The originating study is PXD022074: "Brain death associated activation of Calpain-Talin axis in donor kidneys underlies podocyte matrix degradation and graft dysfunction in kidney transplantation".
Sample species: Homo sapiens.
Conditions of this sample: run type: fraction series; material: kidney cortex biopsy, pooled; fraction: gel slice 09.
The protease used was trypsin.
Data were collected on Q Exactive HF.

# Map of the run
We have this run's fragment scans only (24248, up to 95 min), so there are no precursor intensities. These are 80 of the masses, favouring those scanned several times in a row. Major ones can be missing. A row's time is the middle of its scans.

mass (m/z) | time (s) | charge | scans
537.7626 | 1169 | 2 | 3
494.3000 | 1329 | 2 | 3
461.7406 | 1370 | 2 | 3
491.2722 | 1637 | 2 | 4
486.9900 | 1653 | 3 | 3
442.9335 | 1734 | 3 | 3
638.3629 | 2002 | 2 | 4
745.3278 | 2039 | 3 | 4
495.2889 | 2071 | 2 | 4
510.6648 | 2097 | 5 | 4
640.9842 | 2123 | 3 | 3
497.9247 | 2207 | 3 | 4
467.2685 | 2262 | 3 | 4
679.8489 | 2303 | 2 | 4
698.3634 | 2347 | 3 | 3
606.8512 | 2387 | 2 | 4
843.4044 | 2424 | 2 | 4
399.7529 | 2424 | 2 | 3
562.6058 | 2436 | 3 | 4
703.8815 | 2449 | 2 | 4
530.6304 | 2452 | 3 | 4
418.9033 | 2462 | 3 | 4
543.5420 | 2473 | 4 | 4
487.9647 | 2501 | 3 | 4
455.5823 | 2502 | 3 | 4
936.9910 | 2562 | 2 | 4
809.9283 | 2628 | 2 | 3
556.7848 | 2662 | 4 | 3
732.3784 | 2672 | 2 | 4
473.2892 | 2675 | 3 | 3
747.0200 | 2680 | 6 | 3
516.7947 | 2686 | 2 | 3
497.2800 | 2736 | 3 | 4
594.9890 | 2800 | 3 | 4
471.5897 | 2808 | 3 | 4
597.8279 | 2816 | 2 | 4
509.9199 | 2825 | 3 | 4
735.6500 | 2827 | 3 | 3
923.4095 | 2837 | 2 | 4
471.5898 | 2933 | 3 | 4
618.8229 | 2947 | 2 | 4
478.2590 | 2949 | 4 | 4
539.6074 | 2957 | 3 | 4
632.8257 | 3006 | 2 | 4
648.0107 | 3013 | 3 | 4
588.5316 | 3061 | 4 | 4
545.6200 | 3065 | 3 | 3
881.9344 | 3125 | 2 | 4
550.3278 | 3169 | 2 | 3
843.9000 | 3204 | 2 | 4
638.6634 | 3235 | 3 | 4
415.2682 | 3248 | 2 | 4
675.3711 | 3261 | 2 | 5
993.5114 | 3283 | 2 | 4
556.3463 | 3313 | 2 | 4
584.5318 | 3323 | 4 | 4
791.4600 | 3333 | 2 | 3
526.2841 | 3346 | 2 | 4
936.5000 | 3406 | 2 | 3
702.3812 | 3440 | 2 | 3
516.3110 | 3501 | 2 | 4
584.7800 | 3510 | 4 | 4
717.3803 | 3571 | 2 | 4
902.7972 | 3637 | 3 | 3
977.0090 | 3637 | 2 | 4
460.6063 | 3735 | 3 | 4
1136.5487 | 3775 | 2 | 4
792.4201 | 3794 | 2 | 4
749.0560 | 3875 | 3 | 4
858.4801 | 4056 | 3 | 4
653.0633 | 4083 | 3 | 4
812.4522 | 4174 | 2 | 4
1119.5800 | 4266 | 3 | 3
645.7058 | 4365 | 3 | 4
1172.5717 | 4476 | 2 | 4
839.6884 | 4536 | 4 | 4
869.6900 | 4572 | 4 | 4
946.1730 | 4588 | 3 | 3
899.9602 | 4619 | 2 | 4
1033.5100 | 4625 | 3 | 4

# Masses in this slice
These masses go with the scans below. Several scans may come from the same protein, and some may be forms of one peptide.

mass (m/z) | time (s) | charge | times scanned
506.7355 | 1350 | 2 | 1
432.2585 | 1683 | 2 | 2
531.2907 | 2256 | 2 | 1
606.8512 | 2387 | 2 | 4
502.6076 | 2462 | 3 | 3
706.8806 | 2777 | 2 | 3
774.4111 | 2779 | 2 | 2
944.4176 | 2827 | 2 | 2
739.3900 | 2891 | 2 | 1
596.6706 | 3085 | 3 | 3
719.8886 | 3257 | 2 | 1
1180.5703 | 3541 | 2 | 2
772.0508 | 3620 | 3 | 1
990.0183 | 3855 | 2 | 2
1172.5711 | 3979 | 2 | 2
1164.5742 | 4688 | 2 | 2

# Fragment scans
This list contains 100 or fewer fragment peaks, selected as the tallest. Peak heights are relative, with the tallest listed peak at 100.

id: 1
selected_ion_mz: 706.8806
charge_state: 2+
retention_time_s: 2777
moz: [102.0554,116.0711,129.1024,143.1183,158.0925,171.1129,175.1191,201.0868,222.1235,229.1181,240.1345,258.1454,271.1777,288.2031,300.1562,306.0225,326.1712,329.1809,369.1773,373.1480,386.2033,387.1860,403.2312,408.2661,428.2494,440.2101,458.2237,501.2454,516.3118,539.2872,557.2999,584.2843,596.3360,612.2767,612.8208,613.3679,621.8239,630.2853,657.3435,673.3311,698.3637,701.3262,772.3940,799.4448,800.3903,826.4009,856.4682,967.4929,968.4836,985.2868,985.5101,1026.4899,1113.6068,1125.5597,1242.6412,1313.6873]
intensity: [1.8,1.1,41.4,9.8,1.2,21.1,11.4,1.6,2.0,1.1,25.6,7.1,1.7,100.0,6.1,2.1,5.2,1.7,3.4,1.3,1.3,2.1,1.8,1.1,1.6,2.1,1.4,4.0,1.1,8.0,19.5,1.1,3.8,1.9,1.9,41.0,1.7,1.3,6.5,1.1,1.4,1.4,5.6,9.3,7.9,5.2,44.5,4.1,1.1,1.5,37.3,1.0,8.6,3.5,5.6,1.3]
Top hit: VAEKEGWPLDIR
Estimated confidence: confident, 99%
From: Aconitate hydratase, mitochondrial (ACO2, Q99798)
Explained peaks: 288.2031 [y2], 856.4682 [y7], 613.3679 [y5], 985.5101 [y8], 240.1345 [internal EK-H2O], 171.1129 [b2], 557.2999 [b5], 175.1191 [y1], 143.1183 [a2], 799.4448 [y6], 1113.6068 [y9], 539.2872 [b5-H2O], 800.3903 [b7], 258.1454 [internal EK], 657.3435 [y11++], 300.1562 [b3], 1242.6412 [y10], 772.3940 [a7], 326.1712 [internal PLD], 967.4929 [y8-H2O], 501.2454 [internal KEGW], 596.3360 [y5-NH3], 1125.5597 [b10], 369.1773 [internal EKE-H2O], 387.1860 [internal EKE], 612.8208 [y10-H2O++], 102.0554 [E immonium], 403.2312 [y3], 271.1777 [y2-NH3], 621.8239 [y10++], 329.1809 [internal AEK], 428.2494 [b4], 201.0868 [internal AE], 698.3637 [precursor-NH3++], 458.2237 [internal AEKE], 373.1480 [internal EGW], 386.2033 [y3-NH3], 1313.6873 [y11], 158.0925 [y1-NH3], 229.1181 [internal LD], 968.4836 [y8-NH3], 516.3118 [y4]

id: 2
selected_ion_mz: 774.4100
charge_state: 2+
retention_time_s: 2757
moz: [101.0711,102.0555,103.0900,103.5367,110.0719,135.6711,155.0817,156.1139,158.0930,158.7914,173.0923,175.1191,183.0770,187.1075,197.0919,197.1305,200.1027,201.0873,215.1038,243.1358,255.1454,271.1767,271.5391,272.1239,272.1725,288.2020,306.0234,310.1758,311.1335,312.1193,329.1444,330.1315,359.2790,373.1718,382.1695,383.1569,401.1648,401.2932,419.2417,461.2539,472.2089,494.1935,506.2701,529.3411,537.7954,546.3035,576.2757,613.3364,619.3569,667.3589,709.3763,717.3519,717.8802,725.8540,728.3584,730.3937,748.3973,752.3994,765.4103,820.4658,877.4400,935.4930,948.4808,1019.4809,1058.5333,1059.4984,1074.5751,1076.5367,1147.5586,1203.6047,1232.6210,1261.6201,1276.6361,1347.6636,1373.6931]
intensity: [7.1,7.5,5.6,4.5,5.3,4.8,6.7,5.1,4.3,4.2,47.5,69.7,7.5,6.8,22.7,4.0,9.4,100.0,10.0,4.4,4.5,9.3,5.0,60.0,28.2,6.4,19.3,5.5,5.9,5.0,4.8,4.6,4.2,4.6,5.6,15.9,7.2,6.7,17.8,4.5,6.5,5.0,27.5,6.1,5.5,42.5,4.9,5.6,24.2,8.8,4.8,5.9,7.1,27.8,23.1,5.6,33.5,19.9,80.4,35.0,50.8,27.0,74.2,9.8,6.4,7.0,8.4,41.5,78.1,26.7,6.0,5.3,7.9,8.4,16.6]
Top hit: (ac)-ATIERDGYAQILR
Estimated confidence: probable, 85%
Runners-up: something unlisted (unlikely, 15%)
From: Aconitate hydratase, mitochondrial (ACO2, Q99798)
Explained peaks: 765.4103 [precursor-H2O++], 1147.5586 [b10], 175.1191 [y1], 546.3035 [y9++], 820.4658 [y7], 935.4930 [y8], 1203.6047 [y10-NH3], 728.3584 [b6], 197.0919 [b2-H2O], 1373.6931 [b12], 215.1038 [b2], 1019.4809 [b9], 200.1027 [internal AQ], 271.1767 [y2-NH3], 667.3589 [y11++], 1074.5751 [y9-NH3], 102.0555 [E immonium], 717.8802 [y12++], 101.0711 [Q immonium], 187.1075 [a2], 401.2932 [y3], 288.2020 [y2], 529.3411 [y4], 613.3364 [b5], 310.1758 [b3-H2O], 537.7954 [y9-NH3++], 709.3763 [y12-NH3++], 243.1358 [internal IE], 158.0930 [y1-NH3]

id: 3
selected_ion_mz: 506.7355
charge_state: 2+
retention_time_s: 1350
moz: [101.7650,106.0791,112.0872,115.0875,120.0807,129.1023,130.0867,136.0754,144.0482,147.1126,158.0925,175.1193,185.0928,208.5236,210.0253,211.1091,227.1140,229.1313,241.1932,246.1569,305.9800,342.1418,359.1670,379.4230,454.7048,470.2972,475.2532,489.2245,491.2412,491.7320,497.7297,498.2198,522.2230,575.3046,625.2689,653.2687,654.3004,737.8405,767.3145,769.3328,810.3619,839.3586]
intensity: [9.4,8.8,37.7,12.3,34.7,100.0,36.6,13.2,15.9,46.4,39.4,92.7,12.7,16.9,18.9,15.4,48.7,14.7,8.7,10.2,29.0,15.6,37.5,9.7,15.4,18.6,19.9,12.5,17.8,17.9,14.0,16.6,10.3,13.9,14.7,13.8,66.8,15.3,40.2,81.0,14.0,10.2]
Top hit: SRDYMNAR
Estimated confidence: confident, 99%
From: Cleavage stimulation factor subunit 3 (CSTF3, Q12996)
Explained peaks: 175.1193 [y1], 769.3328 [y6], 654.3004 [y5], 227.1140 [b2-NH3], 767.3145 [b6], 158.0925 [y1-NH3], 112.0872 [R-NH3 immonium], 359.1670 [b3], 491.2412 [y4], 498.2198 [precursor-NH3++], 342.1418 [b3-NH3], 454.7048 [y7-NH3++], 229.1313 [y2-NH3], 497.7297 [precursor-H2O++], 653.2687 [b5], 136.0754 [Y immonium], 522.2230 [b4], 246.1569 [y2]

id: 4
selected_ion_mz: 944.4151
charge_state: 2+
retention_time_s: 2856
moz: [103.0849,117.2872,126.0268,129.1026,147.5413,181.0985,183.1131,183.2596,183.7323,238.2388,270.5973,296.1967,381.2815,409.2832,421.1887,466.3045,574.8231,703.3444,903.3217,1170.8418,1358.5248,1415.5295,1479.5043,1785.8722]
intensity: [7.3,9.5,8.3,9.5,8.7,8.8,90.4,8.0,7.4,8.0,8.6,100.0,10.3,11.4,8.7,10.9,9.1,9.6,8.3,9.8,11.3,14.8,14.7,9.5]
Top hit: (+26)-VGLIGSC(cam)TNSSYEDM(ox)GR
Estimated confidence: possible, 40%
Runners-up: something unlisted (possible, 60%)
From: Aconitate hydratase, mitochondrial (ACO2, Q99798), if the peptide is right
Explained peaks: 296.1967 [b3], 183.1131 [b2], 409.2832 [b4], 1358.5248 [y12-CH4SO], 466.3045 [b5]

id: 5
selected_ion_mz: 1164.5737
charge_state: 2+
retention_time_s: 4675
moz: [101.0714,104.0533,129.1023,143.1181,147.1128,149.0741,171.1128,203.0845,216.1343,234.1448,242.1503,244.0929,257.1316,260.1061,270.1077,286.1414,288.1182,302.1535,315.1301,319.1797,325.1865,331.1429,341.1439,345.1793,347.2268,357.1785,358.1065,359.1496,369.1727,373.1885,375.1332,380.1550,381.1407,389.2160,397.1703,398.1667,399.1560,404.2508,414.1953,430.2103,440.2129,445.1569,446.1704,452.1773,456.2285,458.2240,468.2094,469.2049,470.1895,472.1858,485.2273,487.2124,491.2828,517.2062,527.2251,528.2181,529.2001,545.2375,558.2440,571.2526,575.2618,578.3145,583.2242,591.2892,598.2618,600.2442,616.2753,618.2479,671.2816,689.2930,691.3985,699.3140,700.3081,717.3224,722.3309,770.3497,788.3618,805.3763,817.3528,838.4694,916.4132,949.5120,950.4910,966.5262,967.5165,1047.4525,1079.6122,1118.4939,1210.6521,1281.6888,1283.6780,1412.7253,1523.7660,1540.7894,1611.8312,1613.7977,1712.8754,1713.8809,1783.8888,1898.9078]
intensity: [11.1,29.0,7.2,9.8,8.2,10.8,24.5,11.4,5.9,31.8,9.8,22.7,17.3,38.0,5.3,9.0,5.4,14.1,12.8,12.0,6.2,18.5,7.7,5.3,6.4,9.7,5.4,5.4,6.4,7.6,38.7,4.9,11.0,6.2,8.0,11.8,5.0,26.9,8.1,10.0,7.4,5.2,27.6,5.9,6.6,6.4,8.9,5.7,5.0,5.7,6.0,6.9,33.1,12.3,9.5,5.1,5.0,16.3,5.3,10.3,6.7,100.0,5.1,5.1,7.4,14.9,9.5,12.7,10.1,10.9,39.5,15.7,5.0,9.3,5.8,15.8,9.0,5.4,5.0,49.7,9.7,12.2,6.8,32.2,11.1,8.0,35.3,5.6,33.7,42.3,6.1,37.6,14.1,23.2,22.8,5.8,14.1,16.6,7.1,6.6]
Top hit: VAMQDATAQMAMLQFISSGLSK
Estimated confidence: confident, 99%
From: Aconitate hydratase, mitochondrial (ACO2, Q99798)
Explained peaks: 578.3145 [y6], 838.4694 [y8], 1281.6888 [y12], 691.3985 [y7], 375.1332 [internal MQD], 260.1061 [internal MQ], 1412.7253 [y13], 1079.6122 [y10], 1210.6521 [y11], 491.2828 [y5], 966.5262 [y9], 234.1448 [y2], 104.0533 [M immonium], 446.1704 [internal AMQD], 404.2508 [y4], 171.1128 [b2], 1540.7894 [y14], 1611.8312 [y15], 244.0929 [internal QD], 331.1429 [internal AMQ], 1713.8809 [y16 isotope], 545.2375 [b5], 770.3497 [b8-H2O], 699.3140 [b7-H2O], 302.1535 [b3], 1523.7660 [y14-NH3], 1712.8754 [y16], 315.1301 [internal QDA], 203.0845 [internal AM], 101.0714 [Q immonium], 430.2103 [b4], 242.1503 [internal LQ], 143.1181 [a2], 916.4132 [b9], 527.2251 [b5-H2O], 616.2753 [b6], 717.3224 [b7], 788.3618 [b8], 147.1128 [y1], 1047.4525 [b10], 373.1885 [internal MLQ], 598.2618 [b6-H2O], 129.1023 [y1-H2O], 1783.8888 [y17], 347.2268 [y3], 389.2160 [internal LQF], 216.1343 [y2-H2O], 1118.4939 [b11], 288.1182 [internal DAT], 345.1793 [internal ISSG], 270.1077 [internal DAT-H2O], 528.2181 [b5-NH3]

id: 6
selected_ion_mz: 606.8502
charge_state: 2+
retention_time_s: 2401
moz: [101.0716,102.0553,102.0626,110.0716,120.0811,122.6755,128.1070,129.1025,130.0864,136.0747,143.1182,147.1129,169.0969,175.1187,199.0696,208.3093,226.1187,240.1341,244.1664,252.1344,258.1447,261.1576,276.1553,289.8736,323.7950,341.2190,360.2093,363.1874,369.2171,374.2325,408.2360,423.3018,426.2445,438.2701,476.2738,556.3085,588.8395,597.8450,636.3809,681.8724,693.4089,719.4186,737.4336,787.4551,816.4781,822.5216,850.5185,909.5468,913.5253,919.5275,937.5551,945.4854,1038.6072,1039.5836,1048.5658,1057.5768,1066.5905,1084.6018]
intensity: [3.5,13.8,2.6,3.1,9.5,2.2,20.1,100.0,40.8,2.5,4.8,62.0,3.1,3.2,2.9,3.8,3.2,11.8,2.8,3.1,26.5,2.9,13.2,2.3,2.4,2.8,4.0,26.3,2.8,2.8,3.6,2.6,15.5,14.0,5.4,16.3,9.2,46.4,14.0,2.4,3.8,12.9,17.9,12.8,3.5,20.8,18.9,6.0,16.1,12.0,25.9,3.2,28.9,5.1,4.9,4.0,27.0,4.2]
Top hit: (ac)-LNRPLTLSEK
Estimated confidence: probable, 90%
From: Aconitate hydratase, mitochondrial (ACO2, Q99798)
Explained peaks: 129.1025 [y1-H2O], 147.1129 [y1], 597.8450 [precursor-H2O++], 130.0864 [y1-NH3], 1066.5905 [b9], 258.1447 [y2-H2O], 363.1874 [y3], 937.5551 [b8], 822.5216 [a7], 128.1070 [a1], 850.5185 [b7], 737.4336 [b6], 426.2445 [b3], 636.3809 [b5], 102.0553 [E immonium], 276.1553 [y2], 719.4186 [b6-H2O], 787.4551 [y7], 919.5275 [b8-H2O], 909.5468 [a8], 476.2738 [y4], 1039.5836 [y9-H2O], 1048.5658 [b9-H2O], 360.2093 [b6-H2O++], 408.2360 [b3-H2O], 252.1344 [b2-H2O], 369.2171 [b6++]

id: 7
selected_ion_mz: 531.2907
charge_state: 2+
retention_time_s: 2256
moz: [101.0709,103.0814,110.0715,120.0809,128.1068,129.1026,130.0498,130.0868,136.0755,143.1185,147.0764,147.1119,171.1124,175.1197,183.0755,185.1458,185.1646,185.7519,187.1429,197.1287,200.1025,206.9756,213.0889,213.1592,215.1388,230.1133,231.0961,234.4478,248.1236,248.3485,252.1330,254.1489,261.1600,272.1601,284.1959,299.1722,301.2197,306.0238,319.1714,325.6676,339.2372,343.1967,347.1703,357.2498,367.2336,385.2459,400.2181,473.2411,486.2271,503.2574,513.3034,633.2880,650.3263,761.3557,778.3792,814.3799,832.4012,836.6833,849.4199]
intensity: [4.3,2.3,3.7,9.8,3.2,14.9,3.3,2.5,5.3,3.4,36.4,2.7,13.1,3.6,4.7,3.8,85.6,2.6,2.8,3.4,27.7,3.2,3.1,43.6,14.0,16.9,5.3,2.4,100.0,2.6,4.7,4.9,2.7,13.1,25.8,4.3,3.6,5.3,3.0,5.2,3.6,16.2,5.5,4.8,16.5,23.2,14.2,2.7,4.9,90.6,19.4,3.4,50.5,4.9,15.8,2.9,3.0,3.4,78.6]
Top hit: LVAQFPSSGR
Estimated confidence: confident, 99%
From: Cleavage stimulation factor subunit 3 (CSTF3, Q12996)
Explained peaks: 503.2574 [y5], 185.1646 [a2], 849.4199 [y8], 650.3263 [y6], 213.1592 [b2], 200.1025 [internal AQ], 284.1959 [b3], 778.3792 [y7], 171.1124 [internal VA], 120.0809 [F immonium], 347.1703 [internal AQF], 325.6676 [y6++], 486.2271 [y5-NH3], 761.3557 [y7-NH3], 252.1330 [y5++], 101.0709 [Q immonium], 299.1722 [internal VAQ], 175.1197 [y1], 143.1185 [internal VA-CO], 633.2880 [y6-NH3], 319.1714 [y3], 832.4012 [y8-NH3]

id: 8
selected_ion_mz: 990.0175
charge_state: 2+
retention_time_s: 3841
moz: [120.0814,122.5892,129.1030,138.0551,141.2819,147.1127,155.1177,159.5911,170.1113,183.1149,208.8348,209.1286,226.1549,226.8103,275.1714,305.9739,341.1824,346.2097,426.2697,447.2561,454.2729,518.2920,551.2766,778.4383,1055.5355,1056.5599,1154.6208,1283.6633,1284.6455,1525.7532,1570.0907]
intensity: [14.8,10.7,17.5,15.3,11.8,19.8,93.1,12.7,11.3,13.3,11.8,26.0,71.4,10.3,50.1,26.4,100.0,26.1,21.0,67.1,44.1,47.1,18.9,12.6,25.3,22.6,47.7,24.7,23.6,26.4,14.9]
Top hit: (+26)-AKDINQEVYNFLATAGAK
Estimated confidence: likely, 75%
Runners-up: something unlisted (unlikely, 25%)
From: Aconitate hydratase, mitochondrial (ACO2, Q99798), if the peptide is right
Explained peaks: 341.1824 [b3], 226.1549 [b2], 447.2561 [y5], 275.1714 [y3], 1154.6208 [y11], 518.2920 [y6], 1525.7532 [y14], 346.2097 [y4], 209.1286 [b2-NH3], 1283.6633 [y12], 147.1127 [y1], 551.2766 [b5-NH3], 129.1030 [y1-H2O], 120.0814 [F immonium], 778.4383 [y8]

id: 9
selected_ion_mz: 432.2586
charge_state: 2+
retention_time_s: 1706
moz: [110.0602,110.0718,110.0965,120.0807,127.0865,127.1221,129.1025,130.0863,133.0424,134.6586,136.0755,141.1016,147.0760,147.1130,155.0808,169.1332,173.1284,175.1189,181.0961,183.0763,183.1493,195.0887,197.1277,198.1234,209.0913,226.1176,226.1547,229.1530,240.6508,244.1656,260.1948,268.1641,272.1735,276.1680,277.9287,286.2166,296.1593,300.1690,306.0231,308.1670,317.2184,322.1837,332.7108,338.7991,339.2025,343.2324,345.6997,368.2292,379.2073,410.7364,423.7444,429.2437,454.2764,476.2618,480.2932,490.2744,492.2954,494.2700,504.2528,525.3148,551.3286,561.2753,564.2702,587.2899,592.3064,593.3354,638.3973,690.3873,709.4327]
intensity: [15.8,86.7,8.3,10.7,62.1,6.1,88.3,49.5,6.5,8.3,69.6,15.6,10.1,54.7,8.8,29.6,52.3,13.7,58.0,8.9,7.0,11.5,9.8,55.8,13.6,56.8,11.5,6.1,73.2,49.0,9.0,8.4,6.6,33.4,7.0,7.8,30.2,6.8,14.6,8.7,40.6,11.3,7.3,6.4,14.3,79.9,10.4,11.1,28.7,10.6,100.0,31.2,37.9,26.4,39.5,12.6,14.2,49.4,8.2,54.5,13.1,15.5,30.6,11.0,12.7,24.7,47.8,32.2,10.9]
Top hit: (+26)-QALAHGLK
Estimated confidence: probable, 90%
From: Aconitate hydratase, mitochondrial (ACO2, Q99798)
Explained peaks: 423.7444 [precursor-NH3++], 129.1025 [y1-H2O], 110.0718 [H immonium], 127.0865 [a1], 226.1176 [b2], 198.1234 [a2], 147.1130 [y1], 525.3148 [y5], 130.0863 [y1-NH3], 638.3973 [y6], 317.2184 [y3], 454.2764 [y4], 379.2073 [internal LAHG], 339.2025 [b3], 209.0913 [b2-NH3], 587.2899 [b6-NH3], 709.4327 [y7], 260.1948 [y2], 155.0808 [b1]

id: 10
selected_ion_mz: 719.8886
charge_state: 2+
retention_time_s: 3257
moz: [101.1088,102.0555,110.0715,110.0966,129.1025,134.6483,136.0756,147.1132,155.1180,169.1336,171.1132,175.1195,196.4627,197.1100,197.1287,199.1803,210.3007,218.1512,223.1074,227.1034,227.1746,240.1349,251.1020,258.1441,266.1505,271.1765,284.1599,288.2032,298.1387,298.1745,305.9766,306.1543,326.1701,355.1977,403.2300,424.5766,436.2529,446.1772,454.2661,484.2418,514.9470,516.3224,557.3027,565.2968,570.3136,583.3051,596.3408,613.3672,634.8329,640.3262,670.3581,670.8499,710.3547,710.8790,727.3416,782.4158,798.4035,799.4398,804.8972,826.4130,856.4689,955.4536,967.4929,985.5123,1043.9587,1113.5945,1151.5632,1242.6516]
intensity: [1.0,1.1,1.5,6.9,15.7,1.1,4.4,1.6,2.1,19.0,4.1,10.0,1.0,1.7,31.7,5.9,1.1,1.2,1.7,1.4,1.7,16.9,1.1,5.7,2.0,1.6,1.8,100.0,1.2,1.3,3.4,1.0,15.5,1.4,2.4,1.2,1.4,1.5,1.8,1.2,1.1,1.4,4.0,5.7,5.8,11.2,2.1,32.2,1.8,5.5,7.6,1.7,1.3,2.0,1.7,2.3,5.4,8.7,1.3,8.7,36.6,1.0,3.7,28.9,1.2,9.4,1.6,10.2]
Compared with scan 1, this peptide measures about 26.02 Da heavier. Recurring here: that scan's y3, y4, y5, y6, y7, y8, y9 and y10. Moved by the same mass: scan 1's b2 to 197.1287, b3 to 326.1701, b4 to 454.2661, b5 to 583.3051, b7 to 826.4130.
Top hit: (+26)-VAEKEGWPLDIR
Estimated confidence: likely, 70%
Runners-up: something unlisted (unlikely, 30%)
From: Aconitate hydratase, mitochondrial (ACO2, Q99798), if the peptide is right
Explained peaks: 288.2032 [y2], 856.4689 [y7], 613.3672 [y5], 197.1287 [b2], 985.5123 [y8], 169.1336 [a2], 240.1349 [internal EK-H2O], 326.1701 [b3], 583.3051 [b5], 1242.6516 [y10], 175.1195 [y1], 1113.5945 [y9], 799.4398 [y6], 826.4130 [b7], 565.2968 [b5-H2O], 258.1441 [internal EK], 640.3262 [b6], 557.3027 [y9++], 967.4929 [y8-H2O], 403.2300 [y3], 782.4158 [y6-NH3], 596.3408 [y5-NH3], 710.8790 [precursor-H2O++], 454.2661 [b4], 1151.5632 [b10], 271.1765 [y2-NH3], 436.2529 [b4-H2O], 516.3224 [y4], 298.1745 [a3], 102.0555 [E immonium], 101.1088 [K immonium]

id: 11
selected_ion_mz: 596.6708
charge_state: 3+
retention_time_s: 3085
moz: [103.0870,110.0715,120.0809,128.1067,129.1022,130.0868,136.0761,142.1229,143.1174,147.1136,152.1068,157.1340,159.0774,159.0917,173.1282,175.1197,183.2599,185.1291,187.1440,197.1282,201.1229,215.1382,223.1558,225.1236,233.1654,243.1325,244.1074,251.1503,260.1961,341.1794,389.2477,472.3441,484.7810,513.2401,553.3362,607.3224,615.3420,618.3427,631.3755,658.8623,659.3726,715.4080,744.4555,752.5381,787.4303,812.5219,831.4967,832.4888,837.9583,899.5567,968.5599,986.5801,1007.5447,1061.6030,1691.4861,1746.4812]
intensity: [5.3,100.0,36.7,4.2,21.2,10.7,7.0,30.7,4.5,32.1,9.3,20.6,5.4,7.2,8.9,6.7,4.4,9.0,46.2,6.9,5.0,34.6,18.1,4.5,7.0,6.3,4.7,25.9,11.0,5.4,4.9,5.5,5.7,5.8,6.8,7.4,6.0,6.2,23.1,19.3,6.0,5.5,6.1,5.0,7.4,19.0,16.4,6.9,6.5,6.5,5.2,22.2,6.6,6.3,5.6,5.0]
Top hit: LTGSLSGWSSPKDVILK
Estimated confidence: confident, 99%
From: Aconitate hydratase, mitochondrial (ACO2, Q99798)
Explained peaks: 187.1440 [y3++], 215.1382 [b2], 147.1136 [y1], 986.5801 [y9], 129.1022 [y1-H2O], 658.8623 [y12++], 812.5219 [y7], 260.1961 [y2], 130.0868 [y1-NH3], 787.4303 [y15++], 159.0917 [W immonium], 197.1282 [b2-H2O], 553.3362 [internal PKDVI], 899.5567 [y8], 837.9583 [y16++], 615.3420 [y11++], 715.4080 [y13++], 472.3441 [y4], 341.1794 [b4-H2O], 968.5599 [y9-H2O]

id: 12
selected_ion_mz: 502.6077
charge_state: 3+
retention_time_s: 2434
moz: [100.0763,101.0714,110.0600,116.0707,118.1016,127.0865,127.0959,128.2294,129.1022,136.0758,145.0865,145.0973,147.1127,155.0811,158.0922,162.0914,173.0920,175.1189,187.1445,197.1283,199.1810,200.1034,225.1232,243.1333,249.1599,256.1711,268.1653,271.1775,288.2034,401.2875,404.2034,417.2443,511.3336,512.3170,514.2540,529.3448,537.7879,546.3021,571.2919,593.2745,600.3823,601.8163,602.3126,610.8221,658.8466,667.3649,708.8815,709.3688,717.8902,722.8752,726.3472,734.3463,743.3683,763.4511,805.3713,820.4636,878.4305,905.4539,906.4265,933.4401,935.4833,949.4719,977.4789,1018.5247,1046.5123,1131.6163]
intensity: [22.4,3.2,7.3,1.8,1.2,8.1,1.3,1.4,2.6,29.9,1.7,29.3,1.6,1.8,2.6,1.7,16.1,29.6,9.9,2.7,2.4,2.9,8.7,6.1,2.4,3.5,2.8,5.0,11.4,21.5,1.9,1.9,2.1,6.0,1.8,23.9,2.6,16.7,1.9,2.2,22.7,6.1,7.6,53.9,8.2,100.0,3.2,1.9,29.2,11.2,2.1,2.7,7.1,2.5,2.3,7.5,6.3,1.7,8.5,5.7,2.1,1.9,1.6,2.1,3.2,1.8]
Compared with scan 2, this peptide measures about 42.00 Da lighter. Recurring here: scan 2's y1, y2, y3, y4, y7, y9++, y11++ and y12++.
Top hit: ATIERDGYAQILR
Estimated confidence: confident, 99%
From: Aconitate hydratase, mitochondrial (ACO2, Q99798)
Explained peaks: 667.3649 [y11++], 610.8221 [y10++], 136.0758 [Y immonium], 175.1189 [y1], 145.0973 [a2], 717.8902 [y12++], 529.3448 [y4], 600.3823 [y5], 401.2875 [y3], 546.3021 [y9++], 173.0920 [b2], 288.2034 [y2], 225.1232 [internal IE-H2O], 906.4265 [b8], 658.8466 [y11-NH3++], 602.3126 [y10-NH3++], 820.4636 [y7], 743.3683 [b7], 878.4305 [a8], 601.8163 [y10-H2O++], 243.1333 [internal IE], 512.3170 [y4-NH3], 271.1775 [y2-NH3], 708.8815 [y12-H2O++], 101.0714 [Q immonium], 200.1034 [internal AQ], 268.1653 [b3-H2O], 537.7879 [y9-NH3++], 158.0922 [y1-NH3], 763.4511 [y6], 726.3472 [b7-NH3], 511.3336 [y4-H2O], 709.3688 [y12-NH3++], 155.0811 [b2-H2O]

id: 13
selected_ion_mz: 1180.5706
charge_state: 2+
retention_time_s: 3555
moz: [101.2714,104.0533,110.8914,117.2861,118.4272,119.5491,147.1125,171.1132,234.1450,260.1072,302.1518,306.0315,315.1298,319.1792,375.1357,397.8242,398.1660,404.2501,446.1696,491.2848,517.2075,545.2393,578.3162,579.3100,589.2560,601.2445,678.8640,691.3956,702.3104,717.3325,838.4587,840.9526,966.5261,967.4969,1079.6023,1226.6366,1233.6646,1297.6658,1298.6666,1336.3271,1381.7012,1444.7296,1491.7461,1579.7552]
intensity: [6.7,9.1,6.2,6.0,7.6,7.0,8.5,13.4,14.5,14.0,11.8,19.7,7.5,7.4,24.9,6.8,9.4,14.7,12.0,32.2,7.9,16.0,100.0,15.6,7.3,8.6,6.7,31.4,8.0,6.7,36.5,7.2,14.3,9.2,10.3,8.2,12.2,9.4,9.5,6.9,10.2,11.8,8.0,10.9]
Against scan 5, the neutral mass is about 31.99 Da heavier. Shared peaks include that scan's y2, y4, y5, y6, y7, y8, y9 and y10. Shifted by that mass: that scan's y13 to 1444.7296.
Top hit: VAMQDATAQM(ox)AM(ox)LQFISSGLSK
Estimated confidence: confident, 99%
From: Aconitate hydratase, mitochondrial (ACO2, Q99798)
Explained peaks: 578.3162 [y6], 838.4587 [y8], 491.2848 [y5], 691.3956 [y7], 375.1357 [internal MQD], 545.2393 [b5], 404.2501 [y4], 234.1450 [y2], 966.5261 [y9], 260.1072 [internal MQ], 171.1132 [b2], 446.1696 [internal AMQD], 302.1518 [b3], 1444.7296 [y13], 1079.6023 [y10], 1298.6666 [y12 isotope], 1297.6658 [y12], 104.0533 [M immonium], 147.1125 [y1], 1226.6366 [y11], 315.1298 [internal QDA], 717.3325 [b7]

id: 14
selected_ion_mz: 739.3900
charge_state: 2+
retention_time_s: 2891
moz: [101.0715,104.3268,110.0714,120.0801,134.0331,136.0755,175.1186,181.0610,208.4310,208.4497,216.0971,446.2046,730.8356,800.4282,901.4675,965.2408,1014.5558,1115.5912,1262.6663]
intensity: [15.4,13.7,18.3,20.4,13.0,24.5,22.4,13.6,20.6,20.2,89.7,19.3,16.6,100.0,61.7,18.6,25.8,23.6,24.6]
Top hit: SQFTITPGSE(me)QIR
Estimated confidence: likely, 80%
Runners-up: something unlisted (unlikely, 20%)
From: Aconitate hydratase, mitochondrial (ACO2, Q99798), if the peptide is right
Explained peaks: 800.4282 [y7], 216.0971 [b2], 901.4675 [y8], 1014.5558 [y9], 1262.6663 [y11], 1115.5912 [y10], 175.1186 [y1], 120.0801 [F immonium], 446.2046 [b4-H2O], 101.0715 [Q immonium]

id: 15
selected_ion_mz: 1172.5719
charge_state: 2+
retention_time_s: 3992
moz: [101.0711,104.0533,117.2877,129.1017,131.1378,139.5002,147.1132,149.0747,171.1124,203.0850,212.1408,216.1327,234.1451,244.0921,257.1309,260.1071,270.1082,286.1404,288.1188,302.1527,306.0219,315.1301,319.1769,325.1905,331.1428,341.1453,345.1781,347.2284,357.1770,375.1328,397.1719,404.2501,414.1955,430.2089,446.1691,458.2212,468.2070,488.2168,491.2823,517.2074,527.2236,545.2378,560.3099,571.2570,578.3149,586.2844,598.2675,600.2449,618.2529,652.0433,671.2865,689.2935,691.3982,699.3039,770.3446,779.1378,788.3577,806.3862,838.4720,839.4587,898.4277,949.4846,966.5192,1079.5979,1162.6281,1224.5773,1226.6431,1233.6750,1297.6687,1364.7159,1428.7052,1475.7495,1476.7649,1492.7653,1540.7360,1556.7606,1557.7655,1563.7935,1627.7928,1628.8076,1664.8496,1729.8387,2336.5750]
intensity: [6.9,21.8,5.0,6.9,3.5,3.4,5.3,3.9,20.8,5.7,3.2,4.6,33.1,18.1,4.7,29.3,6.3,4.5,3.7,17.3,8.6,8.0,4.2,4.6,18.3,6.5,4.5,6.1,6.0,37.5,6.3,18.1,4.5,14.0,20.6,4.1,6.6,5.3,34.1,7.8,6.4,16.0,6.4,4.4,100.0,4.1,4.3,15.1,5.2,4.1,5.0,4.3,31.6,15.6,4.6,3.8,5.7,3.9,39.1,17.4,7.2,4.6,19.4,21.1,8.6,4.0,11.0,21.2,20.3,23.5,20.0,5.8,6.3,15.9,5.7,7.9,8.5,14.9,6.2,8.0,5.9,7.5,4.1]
Against scan 13, this peptide measures about 16.00 Da lighter. The peaks in common include that scan's y5, y6, y7, y8, y9, y10, y11 and y12. Shifted by that mass: that scan's y13 to 1428.7052.
Top hit: VAMQDATAQMAM(ox)LQFISSGLSK
Estimated confidence: confident, 99%
From: Aconitate hydratase, mitochondrial (ACO2, Q99798)
Explained peaks: 578.3149 [y6], 838.4720 [y8], 375.1328 [internal MQD], 491.2823 [y5], 234.1451 [y2], 691.3982 [y7], 260.1071 [internal MQ], 1364.7159 [y13-CH4SO], 104.0533 [M immonium], 1233.6750 [y12-CH4SO], 1079.5979 [y10], 171.1124 [b2], 446.1691 [internal AMQD], 1297.6687 [y12], 1428.7052 [y13], 966.5192 [y9], 331.1428 [internal AMQ], 404.2501 [y4], 244.0921 [internal QD], 302.1527 [b3], 545.2378 [b5], 699.3039 [b7-H2O], 430.2089 [b4], 1226.6431 [y11], 1557.7655 [y14 isotope], 1628.8076 [y15 isotope], 315.1301 [internal QDA], 1556.7606 [y14], 101.0711 [Q immonium], 129.1017 [y1-H2O], 560.3099 [y6-H2O], 527.2236 [b5-H2O], 270.1082 [internal DAT-H2O], 1627.7928 [y15], 347.2284 [y3], 788.3577 [b8], 203.0850 [internal AM], 147.1132 [y1], 949.4846 [y9-NH3], 770.3446 [b8-H2O], 216.1327 [y2-H2O], 345.1781 [internal ISSG], 598.2675 [b6-H2O], 288.1188 [internal DAT]

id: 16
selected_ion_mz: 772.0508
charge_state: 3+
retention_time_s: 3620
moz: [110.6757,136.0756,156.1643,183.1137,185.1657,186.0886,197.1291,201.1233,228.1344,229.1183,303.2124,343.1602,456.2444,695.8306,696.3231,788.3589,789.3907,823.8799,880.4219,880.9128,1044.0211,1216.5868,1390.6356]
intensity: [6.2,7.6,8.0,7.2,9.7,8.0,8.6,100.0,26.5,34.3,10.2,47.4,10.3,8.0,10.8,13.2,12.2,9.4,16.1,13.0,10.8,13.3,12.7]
Top hit: DLGGIVLANAC(pam)GPC(cam)IGQWDRK
Estimated confidence: likely, 75%
Runners-up: something unlisted (unlikely, 25%)
From: Aconitate hydratase, mitochondrial (ACO2, Q99798), if the peptide is right
Explained peaks: 201.1233 [a2], 343.1602 [b4], 229.1183 [b2], 228.1344 [internal LGG], 880.4219 [y15++], 1216.5868 [y10], 788.3589 [y13++], 1390.6356 [y11], 789.3907 [y6], 456.2444 [b5], 303.2124 [y2], 823.8799 [y14++], 186.0886 [internal AN]

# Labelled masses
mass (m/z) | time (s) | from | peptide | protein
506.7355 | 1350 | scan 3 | SRDYMNAR | CSTF3
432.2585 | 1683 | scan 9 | (+26)-QALAHGLK | ACO2
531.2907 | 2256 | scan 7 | LVAQFPSSGR | CSTF3
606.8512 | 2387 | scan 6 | (ac)-LNRPLTLSEK | ACO2
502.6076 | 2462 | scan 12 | ATIERDGYAQILR | ACO2
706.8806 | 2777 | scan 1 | VAEKEGWPLDIR | ACO2
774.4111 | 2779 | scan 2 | (ac)-ATIERDGYAQILR | ACO2
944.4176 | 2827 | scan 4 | (+26)-VGLIGSC(cam)TNSSYEDM(ox)GR (only a guess) | ACO2, if the peptide is right
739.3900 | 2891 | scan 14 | SQFTITPGSE(me)QIR (uncertain) | ACO2, if the peptide is right
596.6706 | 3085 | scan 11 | LTGSLSGWSSPKDVILK | ACO2
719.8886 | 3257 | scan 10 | (+26)-VAEKEGWPLDIR (uncertain) | ACO2, if the peptide is right
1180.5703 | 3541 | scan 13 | VAMQDATAQM(ox)AM(ox)LQFISSGLSK | ACO2
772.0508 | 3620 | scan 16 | DLGGIVLANAC(pam)GPC(cam)IGQWDRK (uncertain) | ACO2, if the peptide is right
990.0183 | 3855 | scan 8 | (+26)-AKDINQEVYNFLATAGAK (uncertain) | ACO2, if the peptide is right
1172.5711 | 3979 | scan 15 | VAMQDATAQMAM(ox)LQFISSGLSK | ACO2
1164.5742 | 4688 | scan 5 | VAMQDATAQMAMLQFISSGLSK | ACO2

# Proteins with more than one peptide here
- Scans 1, 2, 5, 6, 9, 11, 12, 13 and 15: 6 peptides of Aconitate hydratase, mitochondrial (ACO2, Q99798). These scans cover residues 59-68, 96-117, 234-250, 367-378, 402-409 and 425-437 of its 780 residues. Scans 4, 8, 10, 14 and 16 may belong here too.
- Scans 3 and 7: 2 peptides of Cleavage stimulation factor subunit 3 (CSTF3, Q12996). These scans cover residues 57-66 and 210-217 of its 717 residues.